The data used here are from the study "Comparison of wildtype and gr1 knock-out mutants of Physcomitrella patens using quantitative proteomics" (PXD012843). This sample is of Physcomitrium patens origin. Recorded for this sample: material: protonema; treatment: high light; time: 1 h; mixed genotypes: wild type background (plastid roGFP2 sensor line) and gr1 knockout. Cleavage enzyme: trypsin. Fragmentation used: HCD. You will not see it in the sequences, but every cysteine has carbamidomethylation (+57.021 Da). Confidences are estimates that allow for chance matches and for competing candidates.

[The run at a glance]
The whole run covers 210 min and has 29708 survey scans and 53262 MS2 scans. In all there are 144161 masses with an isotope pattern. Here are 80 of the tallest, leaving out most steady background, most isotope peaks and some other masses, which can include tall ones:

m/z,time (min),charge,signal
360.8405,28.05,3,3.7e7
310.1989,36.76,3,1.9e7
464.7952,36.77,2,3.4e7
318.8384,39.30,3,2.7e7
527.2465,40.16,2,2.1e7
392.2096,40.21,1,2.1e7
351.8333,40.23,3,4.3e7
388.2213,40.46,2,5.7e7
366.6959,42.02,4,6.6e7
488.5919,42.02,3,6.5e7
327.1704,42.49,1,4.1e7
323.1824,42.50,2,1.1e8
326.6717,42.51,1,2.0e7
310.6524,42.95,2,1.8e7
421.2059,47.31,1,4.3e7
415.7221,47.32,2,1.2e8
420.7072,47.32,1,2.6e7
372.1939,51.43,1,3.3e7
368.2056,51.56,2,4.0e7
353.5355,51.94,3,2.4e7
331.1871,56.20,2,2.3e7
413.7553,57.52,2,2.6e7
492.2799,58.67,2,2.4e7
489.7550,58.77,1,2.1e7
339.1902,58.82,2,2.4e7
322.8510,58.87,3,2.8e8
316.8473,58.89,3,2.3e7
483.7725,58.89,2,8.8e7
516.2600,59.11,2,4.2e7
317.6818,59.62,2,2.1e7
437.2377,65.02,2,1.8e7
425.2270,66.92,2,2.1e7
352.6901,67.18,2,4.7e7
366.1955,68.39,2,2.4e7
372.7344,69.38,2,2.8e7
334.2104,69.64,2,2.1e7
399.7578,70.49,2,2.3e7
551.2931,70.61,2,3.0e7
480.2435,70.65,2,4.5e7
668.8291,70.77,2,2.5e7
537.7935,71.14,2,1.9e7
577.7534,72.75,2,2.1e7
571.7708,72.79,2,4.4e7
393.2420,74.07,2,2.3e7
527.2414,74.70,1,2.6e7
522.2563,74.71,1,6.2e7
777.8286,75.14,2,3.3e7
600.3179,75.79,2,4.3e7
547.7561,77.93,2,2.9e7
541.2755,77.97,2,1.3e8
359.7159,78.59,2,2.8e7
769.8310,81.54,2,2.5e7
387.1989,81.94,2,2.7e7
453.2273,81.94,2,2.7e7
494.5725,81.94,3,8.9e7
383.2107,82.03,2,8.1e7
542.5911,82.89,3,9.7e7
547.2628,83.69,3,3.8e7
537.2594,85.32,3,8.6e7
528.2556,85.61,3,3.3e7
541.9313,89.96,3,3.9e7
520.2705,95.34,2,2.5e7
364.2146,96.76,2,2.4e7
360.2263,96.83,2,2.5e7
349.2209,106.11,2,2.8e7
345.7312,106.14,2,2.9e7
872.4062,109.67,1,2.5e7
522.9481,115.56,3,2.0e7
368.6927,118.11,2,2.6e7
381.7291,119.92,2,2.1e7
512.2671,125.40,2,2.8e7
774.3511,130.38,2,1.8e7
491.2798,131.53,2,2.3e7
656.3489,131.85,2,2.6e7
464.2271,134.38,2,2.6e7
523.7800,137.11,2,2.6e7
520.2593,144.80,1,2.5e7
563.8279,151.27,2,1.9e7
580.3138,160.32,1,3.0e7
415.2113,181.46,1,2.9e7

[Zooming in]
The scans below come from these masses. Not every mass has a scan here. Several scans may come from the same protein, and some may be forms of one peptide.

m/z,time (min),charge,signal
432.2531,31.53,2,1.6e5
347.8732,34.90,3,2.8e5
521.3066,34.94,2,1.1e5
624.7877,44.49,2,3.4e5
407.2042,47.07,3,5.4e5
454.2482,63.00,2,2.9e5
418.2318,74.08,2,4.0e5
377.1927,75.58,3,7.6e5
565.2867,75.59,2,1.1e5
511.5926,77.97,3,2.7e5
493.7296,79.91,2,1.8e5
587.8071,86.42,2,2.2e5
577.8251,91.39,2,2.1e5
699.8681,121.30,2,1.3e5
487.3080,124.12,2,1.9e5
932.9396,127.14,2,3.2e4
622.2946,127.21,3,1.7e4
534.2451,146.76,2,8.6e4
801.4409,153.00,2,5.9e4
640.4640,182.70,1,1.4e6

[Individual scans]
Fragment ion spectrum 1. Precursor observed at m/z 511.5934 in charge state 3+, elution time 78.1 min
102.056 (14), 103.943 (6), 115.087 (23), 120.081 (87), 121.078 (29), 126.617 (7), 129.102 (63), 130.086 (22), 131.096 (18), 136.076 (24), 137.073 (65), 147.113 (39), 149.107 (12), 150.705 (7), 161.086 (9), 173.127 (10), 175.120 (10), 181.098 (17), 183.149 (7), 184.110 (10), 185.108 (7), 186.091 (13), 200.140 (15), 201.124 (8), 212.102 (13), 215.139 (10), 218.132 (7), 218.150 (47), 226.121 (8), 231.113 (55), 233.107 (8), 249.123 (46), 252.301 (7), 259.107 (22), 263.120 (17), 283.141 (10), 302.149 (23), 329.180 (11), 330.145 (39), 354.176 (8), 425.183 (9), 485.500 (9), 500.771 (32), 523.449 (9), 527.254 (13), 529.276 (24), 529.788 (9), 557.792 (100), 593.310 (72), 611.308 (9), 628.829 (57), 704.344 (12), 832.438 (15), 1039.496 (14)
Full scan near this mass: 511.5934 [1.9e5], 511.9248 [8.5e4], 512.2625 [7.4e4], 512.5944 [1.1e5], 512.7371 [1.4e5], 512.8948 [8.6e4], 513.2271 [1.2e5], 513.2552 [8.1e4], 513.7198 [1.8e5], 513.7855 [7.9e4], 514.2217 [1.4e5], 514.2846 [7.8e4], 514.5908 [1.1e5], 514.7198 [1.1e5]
Top candidate: EFAAGGPAKDELEAK, confident, 99%
Identified fragments: y_1 +K (147.113), y_2 +A (218.150), y_6 (704.344), y_7 +K (832.438), y_9++ +PA (500.771), y_10++ +G (529.276), y_11++ +G (557.792), y_12++ +A (593.310), y_13++ +A (628.829), y_1-H2O (129.102), y_1-NH3 (130.086), y_2-H2O (200.140), y_2-NH3 (201.124), y_3-H2O (329.180), b_2-H2O (259.107), b_3-H2O (330.145), a_1 (102.056), a_2 (249.123), internal GGP (212.102), internal GPA (226.121), internal AGGP (283.141), Imm-F (120.081)

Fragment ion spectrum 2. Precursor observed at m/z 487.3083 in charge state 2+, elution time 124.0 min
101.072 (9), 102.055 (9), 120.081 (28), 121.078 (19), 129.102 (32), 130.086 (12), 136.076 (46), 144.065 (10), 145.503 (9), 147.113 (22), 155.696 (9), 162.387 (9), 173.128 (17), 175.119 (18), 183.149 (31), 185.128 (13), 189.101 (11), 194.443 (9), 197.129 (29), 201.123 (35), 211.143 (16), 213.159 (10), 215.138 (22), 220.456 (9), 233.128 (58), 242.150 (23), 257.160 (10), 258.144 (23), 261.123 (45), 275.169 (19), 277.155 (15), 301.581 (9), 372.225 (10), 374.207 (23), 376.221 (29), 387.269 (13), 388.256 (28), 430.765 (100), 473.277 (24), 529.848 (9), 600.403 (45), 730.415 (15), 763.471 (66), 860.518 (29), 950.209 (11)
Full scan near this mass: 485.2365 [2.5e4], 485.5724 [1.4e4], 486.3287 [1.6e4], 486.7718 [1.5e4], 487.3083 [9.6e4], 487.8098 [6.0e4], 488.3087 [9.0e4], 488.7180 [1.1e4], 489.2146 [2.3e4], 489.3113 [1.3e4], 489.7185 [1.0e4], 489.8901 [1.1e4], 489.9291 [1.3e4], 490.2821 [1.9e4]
Top candidate: LPYIVIQK, confident, 99%
Identified fragments: y_1 +K (147.113), y_2 +Q (275.169), y_3 +I (388.256), y_5 +IV (600.403), y_6 +Y (763.471), y_7 +P (860.518), y_7++ (430.765), b_2 +LP (211.143), b_3 +Y (374.207), y_1-H2O (129.102), y_1-NH3 (130.086), y_2-H2O (257.160), y_2-NH3 (258.144), a_2 (183.149), internal IV (213.159), internal PY-CO (233.128), internal IQ (242.150), internal PY (261.123), internal YI (277.155), internal YIV (376.221), internal PYIV (473.277), Imm-Q (101.072), Imm-Y (136.076)

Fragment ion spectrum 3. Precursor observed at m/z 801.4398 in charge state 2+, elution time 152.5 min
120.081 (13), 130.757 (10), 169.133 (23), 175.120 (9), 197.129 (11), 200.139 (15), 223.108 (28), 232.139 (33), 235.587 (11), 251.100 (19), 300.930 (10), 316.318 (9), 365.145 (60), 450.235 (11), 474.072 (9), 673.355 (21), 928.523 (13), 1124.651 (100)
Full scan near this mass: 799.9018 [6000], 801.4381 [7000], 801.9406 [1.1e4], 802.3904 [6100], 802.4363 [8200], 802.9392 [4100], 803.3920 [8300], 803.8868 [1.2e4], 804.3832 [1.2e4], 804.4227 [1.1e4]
Top candidate: SYNIPVIAAGGIVDGR, fairly confident, 90%
Identified fragments: y_1 +R (175.120), y_2 +G (232.139), y_7 (673.355), y_10 +IAA (928.523), y_12 +PV (1124.651), b_2 +SY (251.100), b_3 +N (365.145), a_2 (223.108), internal PV-CO (169.133), internal PV (197.129)

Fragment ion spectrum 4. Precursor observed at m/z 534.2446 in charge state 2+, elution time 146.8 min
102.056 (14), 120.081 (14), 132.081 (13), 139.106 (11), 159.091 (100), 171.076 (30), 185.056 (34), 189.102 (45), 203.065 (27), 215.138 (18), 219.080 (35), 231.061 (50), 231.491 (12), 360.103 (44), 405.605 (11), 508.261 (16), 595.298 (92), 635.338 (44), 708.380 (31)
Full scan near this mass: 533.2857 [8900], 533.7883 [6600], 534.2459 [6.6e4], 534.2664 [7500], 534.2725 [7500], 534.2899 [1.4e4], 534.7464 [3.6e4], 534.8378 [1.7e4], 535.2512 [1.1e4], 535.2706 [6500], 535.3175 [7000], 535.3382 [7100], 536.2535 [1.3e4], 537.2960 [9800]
Top candidate: DDEISWFR, confident, 99%
Identified fragments: y_3 +WFR (508.261), y_4 +S (595.298), y_5 +I (708.380), b_2 +DD (231.061), b_3 +E (360.103), a_2 (203.065), Imm-E (102.056), Imm-F (120.081), Imm-W (159.091)

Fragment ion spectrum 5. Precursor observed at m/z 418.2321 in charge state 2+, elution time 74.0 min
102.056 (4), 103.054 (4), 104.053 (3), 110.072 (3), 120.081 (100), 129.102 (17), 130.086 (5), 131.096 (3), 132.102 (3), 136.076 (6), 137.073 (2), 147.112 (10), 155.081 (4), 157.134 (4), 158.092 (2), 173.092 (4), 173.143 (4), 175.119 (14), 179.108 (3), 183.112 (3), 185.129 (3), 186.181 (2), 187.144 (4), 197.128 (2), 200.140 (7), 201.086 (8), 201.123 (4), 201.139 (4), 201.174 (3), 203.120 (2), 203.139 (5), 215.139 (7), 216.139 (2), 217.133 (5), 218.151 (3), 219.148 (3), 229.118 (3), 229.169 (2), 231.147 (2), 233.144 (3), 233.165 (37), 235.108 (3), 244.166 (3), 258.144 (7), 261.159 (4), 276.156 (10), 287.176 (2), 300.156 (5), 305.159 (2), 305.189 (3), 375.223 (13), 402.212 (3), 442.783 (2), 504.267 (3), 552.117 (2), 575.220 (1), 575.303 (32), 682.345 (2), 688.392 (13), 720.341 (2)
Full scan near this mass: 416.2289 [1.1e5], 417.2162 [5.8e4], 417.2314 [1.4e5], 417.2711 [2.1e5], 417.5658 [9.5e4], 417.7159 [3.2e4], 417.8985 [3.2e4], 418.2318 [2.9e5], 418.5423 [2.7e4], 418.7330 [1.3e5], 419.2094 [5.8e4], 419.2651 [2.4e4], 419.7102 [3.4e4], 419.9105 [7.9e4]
Top candidate: FLAEVEK, confident, 99%
Identified fragments: y_1 +K (147.112), y_2 +E (276.156), y_3 +V (375.223), y_4 +E (504.267), y_5 +A (575.303), y_6 +L (688.392), b_2 +FL (261.159), y_1-H2O (129.102), y_1-NH3 (130.086), y_2-H2O (258.144), a_2 (233.165), internal LA-CO (157.134), internal AE-CO (173.092), internal LA (185.129), internal AE (201.086), internal EV-CO (201.123), internal EV (229.118), internal AEV (300.156), Imm-E (102.056), Imm-F (120.081)

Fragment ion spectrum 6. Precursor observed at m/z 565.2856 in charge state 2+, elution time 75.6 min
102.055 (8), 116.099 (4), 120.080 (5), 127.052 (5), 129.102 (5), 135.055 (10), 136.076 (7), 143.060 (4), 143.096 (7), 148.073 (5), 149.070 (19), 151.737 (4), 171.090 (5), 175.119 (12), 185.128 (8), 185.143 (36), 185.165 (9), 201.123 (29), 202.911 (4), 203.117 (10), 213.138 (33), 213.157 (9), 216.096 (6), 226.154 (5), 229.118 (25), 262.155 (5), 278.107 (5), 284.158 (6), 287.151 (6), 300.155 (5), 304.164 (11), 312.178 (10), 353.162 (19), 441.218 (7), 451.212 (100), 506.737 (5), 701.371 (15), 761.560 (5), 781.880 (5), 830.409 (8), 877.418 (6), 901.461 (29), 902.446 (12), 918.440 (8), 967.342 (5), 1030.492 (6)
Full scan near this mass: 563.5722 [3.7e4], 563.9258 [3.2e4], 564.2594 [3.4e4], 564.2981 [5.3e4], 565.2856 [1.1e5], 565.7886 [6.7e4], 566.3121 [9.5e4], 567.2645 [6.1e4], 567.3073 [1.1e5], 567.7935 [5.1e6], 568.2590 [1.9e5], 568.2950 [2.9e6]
Top candidate: VEAEFLEHR, confident, 99%
Identified fragments: y_1 +R (175.119), y_2 +H (312.178), y_3 +E (441.218), y_5 +FL (701.371), y_6 +E (830.409), y_7 +A (901.461), y_8 +E (1030.492), b_2 +VE (229.118), b_3 +A (300.155), y_8-H2O++ (506.737), a_2 (201.123), Imm-E (102.055), Imm-F (120.080)

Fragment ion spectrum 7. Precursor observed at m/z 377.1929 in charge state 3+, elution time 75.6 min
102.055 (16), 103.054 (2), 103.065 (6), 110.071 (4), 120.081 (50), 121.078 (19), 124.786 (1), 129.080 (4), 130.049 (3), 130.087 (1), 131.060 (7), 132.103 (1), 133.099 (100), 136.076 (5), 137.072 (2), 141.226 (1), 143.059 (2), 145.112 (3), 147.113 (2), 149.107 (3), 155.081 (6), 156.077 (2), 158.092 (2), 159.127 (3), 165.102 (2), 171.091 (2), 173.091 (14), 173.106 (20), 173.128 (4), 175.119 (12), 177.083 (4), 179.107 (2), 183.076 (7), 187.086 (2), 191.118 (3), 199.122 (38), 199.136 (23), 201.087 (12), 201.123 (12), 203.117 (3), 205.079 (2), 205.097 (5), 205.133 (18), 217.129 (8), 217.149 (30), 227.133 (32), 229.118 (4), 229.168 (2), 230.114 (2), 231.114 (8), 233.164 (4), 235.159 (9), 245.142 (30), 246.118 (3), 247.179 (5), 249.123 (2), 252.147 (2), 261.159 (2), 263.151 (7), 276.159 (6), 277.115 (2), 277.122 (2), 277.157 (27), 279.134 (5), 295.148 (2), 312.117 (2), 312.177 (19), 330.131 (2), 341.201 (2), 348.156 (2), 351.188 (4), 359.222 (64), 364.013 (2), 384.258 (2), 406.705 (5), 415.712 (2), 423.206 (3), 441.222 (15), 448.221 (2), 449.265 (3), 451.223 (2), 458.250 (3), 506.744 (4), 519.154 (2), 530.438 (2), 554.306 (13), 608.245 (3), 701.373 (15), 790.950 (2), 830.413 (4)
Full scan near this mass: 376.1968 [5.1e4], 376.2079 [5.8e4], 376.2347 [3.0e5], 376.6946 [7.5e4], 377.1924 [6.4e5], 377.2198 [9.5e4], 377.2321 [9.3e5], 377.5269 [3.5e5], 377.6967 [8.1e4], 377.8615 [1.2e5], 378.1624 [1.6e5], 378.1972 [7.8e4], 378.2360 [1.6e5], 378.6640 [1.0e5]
Same neutral mass as scan 6, in a different charge state and at about the same time. The peaks in common include scan 6's b_2, y_1, y_2, y_3, y_5 and y_6.
Top candidate: VEAEFLEHR, confident, 99%
Identified fragments: y_1 +R (175.119), y_2 +H (312.177), y_3 +E (441.222), y_4 +L (554.306), y_5 +F (701.373), y_5++ (351.188), y_6 +E (830.413), y_6++ (415.712), y_7++ +A (451.223), b_2 +VE (229.118), y_1-NH3 (158.092), y_2-NH3 (295.148), y_3-H2O (423.206), y_6-H2O++ (406.705), y_8-H2O++ (506.744), a_2 (201.123), internal EAE-H2O (312.117), internal EAE (330.131), internal AEF (348.156), Imm-E (102.055), Imm-H (110.071), Imm-F (120.081)

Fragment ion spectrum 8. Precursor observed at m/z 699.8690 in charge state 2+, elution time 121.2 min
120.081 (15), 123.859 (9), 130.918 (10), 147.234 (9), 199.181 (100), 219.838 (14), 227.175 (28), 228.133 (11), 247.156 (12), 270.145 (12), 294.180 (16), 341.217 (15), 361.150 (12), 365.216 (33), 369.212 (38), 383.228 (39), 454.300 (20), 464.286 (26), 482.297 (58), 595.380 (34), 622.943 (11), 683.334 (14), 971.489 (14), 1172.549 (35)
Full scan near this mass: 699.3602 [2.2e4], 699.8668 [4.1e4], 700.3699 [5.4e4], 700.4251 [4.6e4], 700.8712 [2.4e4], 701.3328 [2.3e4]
Top candidate: LINSTDQYVAFK, confident, 99%
Identified fragments: y_2 +FK (294.180), y_3 +A (365.216), y_4 +V (464.286), y_8 (971.489), y_10 +NS (1172.549), b_2 +LI (227.175), b_3 +N (341.217), a_2 (199.181), internal IN (228.133), Imm-F (120.081)

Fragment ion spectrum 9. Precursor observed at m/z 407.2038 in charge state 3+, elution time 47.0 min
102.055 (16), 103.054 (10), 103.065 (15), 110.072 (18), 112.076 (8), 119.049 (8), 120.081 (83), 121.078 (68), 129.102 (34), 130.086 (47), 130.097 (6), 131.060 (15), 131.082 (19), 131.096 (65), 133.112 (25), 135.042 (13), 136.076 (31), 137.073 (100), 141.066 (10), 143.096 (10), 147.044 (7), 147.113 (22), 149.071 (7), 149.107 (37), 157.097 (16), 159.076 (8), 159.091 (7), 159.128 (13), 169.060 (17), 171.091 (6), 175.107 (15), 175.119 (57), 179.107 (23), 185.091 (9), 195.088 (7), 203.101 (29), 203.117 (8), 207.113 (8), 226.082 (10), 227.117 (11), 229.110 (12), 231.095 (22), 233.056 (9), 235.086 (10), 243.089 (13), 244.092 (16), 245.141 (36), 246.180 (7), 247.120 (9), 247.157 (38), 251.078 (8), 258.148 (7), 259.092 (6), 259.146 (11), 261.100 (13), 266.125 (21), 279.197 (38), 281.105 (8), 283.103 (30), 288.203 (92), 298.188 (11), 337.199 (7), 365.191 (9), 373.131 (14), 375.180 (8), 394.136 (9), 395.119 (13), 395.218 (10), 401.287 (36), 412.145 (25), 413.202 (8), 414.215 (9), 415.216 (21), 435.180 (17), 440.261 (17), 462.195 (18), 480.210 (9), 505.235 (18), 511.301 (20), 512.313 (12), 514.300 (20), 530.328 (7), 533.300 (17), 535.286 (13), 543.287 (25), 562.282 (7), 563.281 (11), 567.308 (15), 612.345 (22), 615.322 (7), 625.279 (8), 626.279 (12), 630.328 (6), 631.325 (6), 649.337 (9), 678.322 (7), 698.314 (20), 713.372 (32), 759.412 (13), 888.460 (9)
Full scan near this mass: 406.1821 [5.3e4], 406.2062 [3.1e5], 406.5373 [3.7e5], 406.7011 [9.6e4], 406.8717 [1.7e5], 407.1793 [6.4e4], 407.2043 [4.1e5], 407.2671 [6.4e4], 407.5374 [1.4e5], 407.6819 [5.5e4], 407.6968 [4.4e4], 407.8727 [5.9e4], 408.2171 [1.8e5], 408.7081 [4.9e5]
Top candidate: TTEEFTAGHVK, confident, 99%
Identified fragments: y_1 +K (147.113), y_2 +V (246.180), y_4 +GH (440.261), y_5 +A (511.301), y_6 +T (612.345), y_7 +F (759.412), y_8 +E (888.460), b_2 +TT (203.101), y_1-H2O (129.102), y_1-NH3 (130.086), b_2-H2O (185.091), a_2 (175.107), Imm-E (102.055), Imm-H (110.072), Imm-F (120.081)

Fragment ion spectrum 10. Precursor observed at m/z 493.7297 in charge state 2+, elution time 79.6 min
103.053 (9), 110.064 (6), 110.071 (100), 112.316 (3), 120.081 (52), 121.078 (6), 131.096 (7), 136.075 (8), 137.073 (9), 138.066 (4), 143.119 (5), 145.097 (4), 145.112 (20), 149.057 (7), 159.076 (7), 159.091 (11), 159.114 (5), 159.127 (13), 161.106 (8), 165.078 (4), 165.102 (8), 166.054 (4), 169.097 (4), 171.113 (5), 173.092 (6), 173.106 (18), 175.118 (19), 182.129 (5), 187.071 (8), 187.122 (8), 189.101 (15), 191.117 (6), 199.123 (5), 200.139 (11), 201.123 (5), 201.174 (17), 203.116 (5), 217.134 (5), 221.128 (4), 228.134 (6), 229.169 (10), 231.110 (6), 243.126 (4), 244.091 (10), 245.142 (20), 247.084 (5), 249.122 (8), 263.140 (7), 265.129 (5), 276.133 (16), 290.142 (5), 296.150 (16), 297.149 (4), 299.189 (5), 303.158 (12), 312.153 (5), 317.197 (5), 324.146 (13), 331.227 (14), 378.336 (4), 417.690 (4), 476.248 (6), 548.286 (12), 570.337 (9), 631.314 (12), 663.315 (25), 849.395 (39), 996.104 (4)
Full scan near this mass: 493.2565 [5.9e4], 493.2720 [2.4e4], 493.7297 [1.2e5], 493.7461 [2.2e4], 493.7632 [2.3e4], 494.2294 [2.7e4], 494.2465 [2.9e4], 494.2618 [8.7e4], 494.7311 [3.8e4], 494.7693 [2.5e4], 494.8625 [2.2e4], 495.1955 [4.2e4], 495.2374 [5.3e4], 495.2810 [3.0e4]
Top candidate: HWDEMLR, fairly confident, 95%
Identified fragments: y_1 +R (175.118), y_4 +EML (548.286), y_5 +D (663.315), y_6 +W (849.395), b_2 +HW (324.146), a_2 (296.150), Imm-H (110.071), Imm-W (159.091)

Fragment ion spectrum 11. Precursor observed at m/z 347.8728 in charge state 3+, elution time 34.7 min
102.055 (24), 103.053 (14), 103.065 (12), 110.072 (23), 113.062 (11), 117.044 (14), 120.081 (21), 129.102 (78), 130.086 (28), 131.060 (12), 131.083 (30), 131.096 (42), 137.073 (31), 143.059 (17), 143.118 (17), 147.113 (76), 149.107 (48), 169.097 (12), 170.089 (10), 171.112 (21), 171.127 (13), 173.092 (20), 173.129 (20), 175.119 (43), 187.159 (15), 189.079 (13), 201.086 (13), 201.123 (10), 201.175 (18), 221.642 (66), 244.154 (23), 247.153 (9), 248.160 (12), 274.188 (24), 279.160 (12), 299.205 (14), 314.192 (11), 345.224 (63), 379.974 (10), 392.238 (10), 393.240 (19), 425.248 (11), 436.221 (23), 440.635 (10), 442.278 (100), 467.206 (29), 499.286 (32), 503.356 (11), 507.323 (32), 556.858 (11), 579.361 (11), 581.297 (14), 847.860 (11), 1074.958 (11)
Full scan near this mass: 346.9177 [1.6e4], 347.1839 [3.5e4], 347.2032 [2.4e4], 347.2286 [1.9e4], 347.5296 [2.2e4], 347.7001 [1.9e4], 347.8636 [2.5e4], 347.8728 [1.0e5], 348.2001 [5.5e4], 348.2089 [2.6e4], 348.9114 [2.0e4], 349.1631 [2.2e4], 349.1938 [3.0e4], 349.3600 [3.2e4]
Top candidate: KAVAETPAVR, confident, 99%
Identified fragments: y_1 +R (175.119), y_2 +V (274.188), y_3 +A (345.224), y_4 +P (442.278), y_4++ (221.642), b_3 +KAV (299.205), b_5 +AE (499.286), y_4-NH3 (425.248), Imm-E (102.055)

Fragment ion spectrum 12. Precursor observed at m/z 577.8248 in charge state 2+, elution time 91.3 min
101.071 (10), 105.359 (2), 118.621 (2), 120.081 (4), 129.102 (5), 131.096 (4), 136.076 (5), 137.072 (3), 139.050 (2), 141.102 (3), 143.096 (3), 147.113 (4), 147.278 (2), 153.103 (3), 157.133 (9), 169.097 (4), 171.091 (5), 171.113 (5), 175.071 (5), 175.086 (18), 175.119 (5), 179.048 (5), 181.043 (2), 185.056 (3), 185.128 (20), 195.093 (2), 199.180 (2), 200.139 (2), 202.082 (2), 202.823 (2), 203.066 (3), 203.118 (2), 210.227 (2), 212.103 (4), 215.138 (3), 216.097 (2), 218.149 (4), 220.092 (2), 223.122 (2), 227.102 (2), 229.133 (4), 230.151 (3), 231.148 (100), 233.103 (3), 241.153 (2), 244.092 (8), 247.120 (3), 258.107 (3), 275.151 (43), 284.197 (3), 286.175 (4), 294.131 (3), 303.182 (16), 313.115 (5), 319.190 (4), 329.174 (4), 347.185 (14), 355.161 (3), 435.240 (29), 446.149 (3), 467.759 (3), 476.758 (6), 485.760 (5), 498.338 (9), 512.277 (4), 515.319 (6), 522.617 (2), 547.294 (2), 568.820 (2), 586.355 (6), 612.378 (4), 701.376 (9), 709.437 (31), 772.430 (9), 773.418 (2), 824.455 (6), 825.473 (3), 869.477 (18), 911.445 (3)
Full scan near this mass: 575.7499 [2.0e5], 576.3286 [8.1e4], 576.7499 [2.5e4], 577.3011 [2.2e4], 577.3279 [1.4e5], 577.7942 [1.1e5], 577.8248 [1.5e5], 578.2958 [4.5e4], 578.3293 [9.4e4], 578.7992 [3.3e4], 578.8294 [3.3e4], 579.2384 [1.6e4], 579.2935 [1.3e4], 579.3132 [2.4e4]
Top candidate: LATPADAPSIAK, confident, 99%
Identified fragments: y_1 +K (147.113), y_2 +A (218.149), y_5 +PSI (515.319), y_6 +A (586.355), y_7 +D (701.376), y_8 +A (772.430), y_9 +P (869.477), y_9++ (435.240), y_10++ +T (485.760), b_2 +LA (185.128), b_3 +T (286.175), y_1-H2O (129.102), y_2-H2O (200.139), y_10-H2O++ (476.758), y_11-H2O++ (512.277), a_2 (157.133), parent-H2O++ (568.820), internal ADA (258.107), internal PADA (355.161)
Likely interfering peptide: DSQDPNPLIR, charge 2, m/z 577.79; its peaks: y_1 (175.119), b_2 (203.066), b_4 (446.149), y_4 (498.338), y_5 (612.378), y_6 (709.437)

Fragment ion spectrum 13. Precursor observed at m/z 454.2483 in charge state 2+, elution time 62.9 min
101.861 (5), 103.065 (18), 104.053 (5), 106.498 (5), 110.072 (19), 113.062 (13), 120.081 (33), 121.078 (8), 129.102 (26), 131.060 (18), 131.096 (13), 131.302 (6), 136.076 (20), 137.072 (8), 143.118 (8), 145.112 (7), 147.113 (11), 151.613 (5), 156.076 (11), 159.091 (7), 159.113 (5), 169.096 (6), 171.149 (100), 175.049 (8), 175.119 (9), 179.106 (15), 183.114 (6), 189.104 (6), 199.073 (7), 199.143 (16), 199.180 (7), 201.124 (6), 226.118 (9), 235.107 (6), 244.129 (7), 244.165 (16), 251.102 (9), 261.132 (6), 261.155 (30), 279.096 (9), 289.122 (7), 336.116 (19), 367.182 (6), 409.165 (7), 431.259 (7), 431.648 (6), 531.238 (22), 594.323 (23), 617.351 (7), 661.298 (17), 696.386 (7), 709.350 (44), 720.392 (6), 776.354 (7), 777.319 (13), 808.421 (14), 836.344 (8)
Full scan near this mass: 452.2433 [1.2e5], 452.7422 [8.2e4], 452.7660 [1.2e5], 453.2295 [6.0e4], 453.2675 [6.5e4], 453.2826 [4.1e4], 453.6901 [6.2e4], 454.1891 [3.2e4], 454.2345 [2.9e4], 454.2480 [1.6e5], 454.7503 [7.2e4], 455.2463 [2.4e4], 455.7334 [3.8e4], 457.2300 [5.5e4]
Top candidate: VVDYGINK, confident, 99%
Identified fragments: y_1 +K (147.113), y_2 +N (261.155), y_4 +GI (431.259), y_5 +Y (594.323), y_6 +D (709.350), y_7 +V (808.421), b_2 +VV (199.143), y_1-H2O (129.102), y_2-NH3 (244.129), a_2 (171.149), internal DYG (336.116), Imm-Y (136.076)

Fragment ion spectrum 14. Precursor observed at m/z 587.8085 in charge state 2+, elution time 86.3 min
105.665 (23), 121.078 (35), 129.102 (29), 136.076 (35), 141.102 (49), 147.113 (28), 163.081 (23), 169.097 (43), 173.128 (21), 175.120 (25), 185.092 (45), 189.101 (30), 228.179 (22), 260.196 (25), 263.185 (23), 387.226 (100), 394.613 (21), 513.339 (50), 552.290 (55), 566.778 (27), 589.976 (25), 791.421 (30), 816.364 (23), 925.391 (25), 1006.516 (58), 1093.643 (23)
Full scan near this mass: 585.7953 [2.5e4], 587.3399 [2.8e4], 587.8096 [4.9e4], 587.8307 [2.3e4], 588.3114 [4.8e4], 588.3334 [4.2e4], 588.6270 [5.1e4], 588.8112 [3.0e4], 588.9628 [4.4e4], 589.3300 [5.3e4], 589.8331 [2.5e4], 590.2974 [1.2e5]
Top candidate: APSQDYPGVLK, confident, 99%
Identified fragments: y_1 +K (147.113), y_2 +L (260.196), y_5 +PGV (513.339), y_7 +DY (791.421), y_9 +SQ (1006.516), y_10++ +P (552.290), b_2 +AP (169.097), y_1-H2O (129.102), a_2 (141.102), internal PS (185.092), Imm-Y (136.076)

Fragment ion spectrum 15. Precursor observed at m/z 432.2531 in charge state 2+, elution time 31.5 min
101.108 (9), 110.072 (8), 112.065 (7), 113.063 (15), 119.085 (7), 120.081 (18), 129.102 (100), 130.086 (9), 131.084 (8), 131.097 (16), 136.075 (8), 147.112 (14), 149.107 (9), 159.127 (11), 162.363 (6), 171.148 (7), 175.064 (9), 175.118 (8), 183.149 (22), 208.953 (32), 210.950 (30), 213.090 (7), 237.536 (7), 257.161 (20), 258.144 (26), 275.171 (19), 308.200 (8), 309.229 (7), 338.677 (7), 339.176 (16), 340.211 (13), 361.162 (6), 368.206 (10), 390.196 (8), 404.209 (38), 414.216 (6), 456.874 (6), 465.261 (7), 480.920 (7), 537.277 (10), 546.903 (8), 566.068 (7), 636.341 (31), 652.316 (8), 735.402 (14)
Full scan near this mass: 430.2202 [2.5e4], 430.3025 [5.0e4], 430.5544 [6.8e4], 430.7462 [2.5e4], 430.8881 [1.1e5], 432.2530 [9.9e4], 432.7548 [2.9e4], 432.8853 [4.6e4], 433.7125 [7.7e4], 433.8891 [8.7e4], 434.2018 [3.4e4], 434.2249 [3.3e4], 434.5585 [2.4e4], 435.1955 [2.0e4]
Top candidate: KVVFDQK, confident, 99%
Identified fragments: y_1 +K (147.112), y_2 +Q (275.171), y_3 +D (390.196), y_5 +VF (636.341), y_6 +V (735.402), y_6++ (368.206), y_1-H2O (129.102), y_1-NH3 (130.086), y_2-H2O (257.161), y_2-NH3 (258.144), b_3-H2O (309.229), a_1 (101.108), Imm-F (120.081)

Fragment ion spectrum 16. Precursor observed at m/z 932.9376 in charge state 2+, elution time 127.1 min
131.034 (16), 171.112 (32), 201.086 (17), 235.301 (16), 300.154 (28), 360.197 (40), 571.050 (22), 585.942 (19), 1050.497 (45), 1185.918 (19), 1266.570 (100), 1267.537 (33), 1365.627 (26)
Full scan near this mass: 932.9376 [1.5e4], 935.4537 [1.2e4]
Top candidate: GLEAEVSEGGENFSVGQR, fairly confident, 90%
Identified fragments: y_3 +GQR (360.197), y_10 (1050.497), y_12 +SE (1266.570), y_13 +V (1365.627), b_2 +GL (171.112), b_3 +E (300.154), internal EA (201.086)

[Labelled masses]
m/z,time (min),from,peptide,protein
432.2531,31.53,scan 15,KVVFDQK,BTB domain-containing protein (A0A2K1L7S7)
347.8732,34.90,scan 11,KAVAETPAVR,60S ribosomal protein L6 (A9RUW5)
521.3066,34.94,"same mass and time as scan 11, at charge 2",KAVAETPAVR,60S ribosomal protein L6 (A9RUW5)
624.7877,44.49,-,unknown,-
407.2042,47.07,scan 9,TTEEFTAGHVK,Rhodanese domain-containing protein (A9SIC2)
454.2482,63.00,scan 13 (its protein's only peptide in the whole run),VVDYGINK,Complex III subunit 9 (A9RVX0) (rests on one peptide)
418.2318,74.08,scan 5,FLAEVEK,Rhodanese domain-containing protein (A9SIC2)
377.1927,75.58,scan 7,VEAEFLEHR,BTB domain-containing protein (A0A2K1L7S7)
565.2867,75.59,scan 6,VEAEFLEHR,BTB domain-containing protein (A0A2K1L7S7)
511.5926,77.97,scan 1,EFAAGGPAKDELEAK,Activator of Hsp90 ATPase AHSA1-like N-terminal domain-containing protein (A9SH81)
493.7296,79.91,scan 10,HWDEMLR,BTB domain-containing protein (A0A2K1L7S7)
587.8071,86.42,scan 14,APSQDYPGVLK,Nitronate monooxygenase domain-containing protein (A9TGK4)
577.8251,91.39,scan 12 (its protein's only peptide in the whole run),LATPADAPSIAK,N-acetyltransferase domain-containing protein (A0A2K1KKM6) (rests on one peptide)
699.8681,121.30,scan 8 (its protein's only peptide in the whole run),LINSTDQYVAFK,MSP domain-containing protein (A9RI85) (rests on one peptide)
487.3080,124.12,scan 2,LPYIVIQK,BTB domain-containing protein (A0A2K1L7S7)
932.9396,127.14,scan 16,GLEAEVSEGGENFSVGQR,ABC-type xenobiotic transporter (A0A2K1JQH6)
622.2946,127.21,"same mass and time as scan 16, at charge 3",GLEAEVSEGGENFSVGQR,ABC-type xenobiotic transporter (A0A2K1JQH6)
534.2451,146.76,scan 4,DDEISWFR,ABC-type xenobiotic transporter (A0A2K1JQH6)
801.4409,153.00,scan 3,SYNIPVIAAGGIVDGR,Nitronate monooxygenase domain-containing protein (A9TGK4)
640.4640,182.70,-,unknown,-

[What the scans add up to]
- Scans 2, 6, 7, 10 and 15: 4 peptides of BTB domain-containing protein (LOC112290268, A0A2K1L7S7). These scans cover residues 128-134, 156-162, 183-190 and 264-272 of its 359 residues.
- Scans 3 and 14: 2 peptides of Nitronate monooxygenase domain-containing protein (LOC112279038, A9TGK4). These scans cover residues 43-53 and 165-180 of its 349 residues.
- Scans 4 and 16: 2 peptides of ABC-type xenobiotic transporter (LOC112289579, A0A2K1JQH6). These scans cover residues 512-519 and 1371-1388 of its 1632 residues.
- Scans 5 and 9: 2 peptides of Rhodanese domain-containing protein (LOC112293739, A9SIC2). These scans cover residues 99-109 and 130-136 of its 192 residues.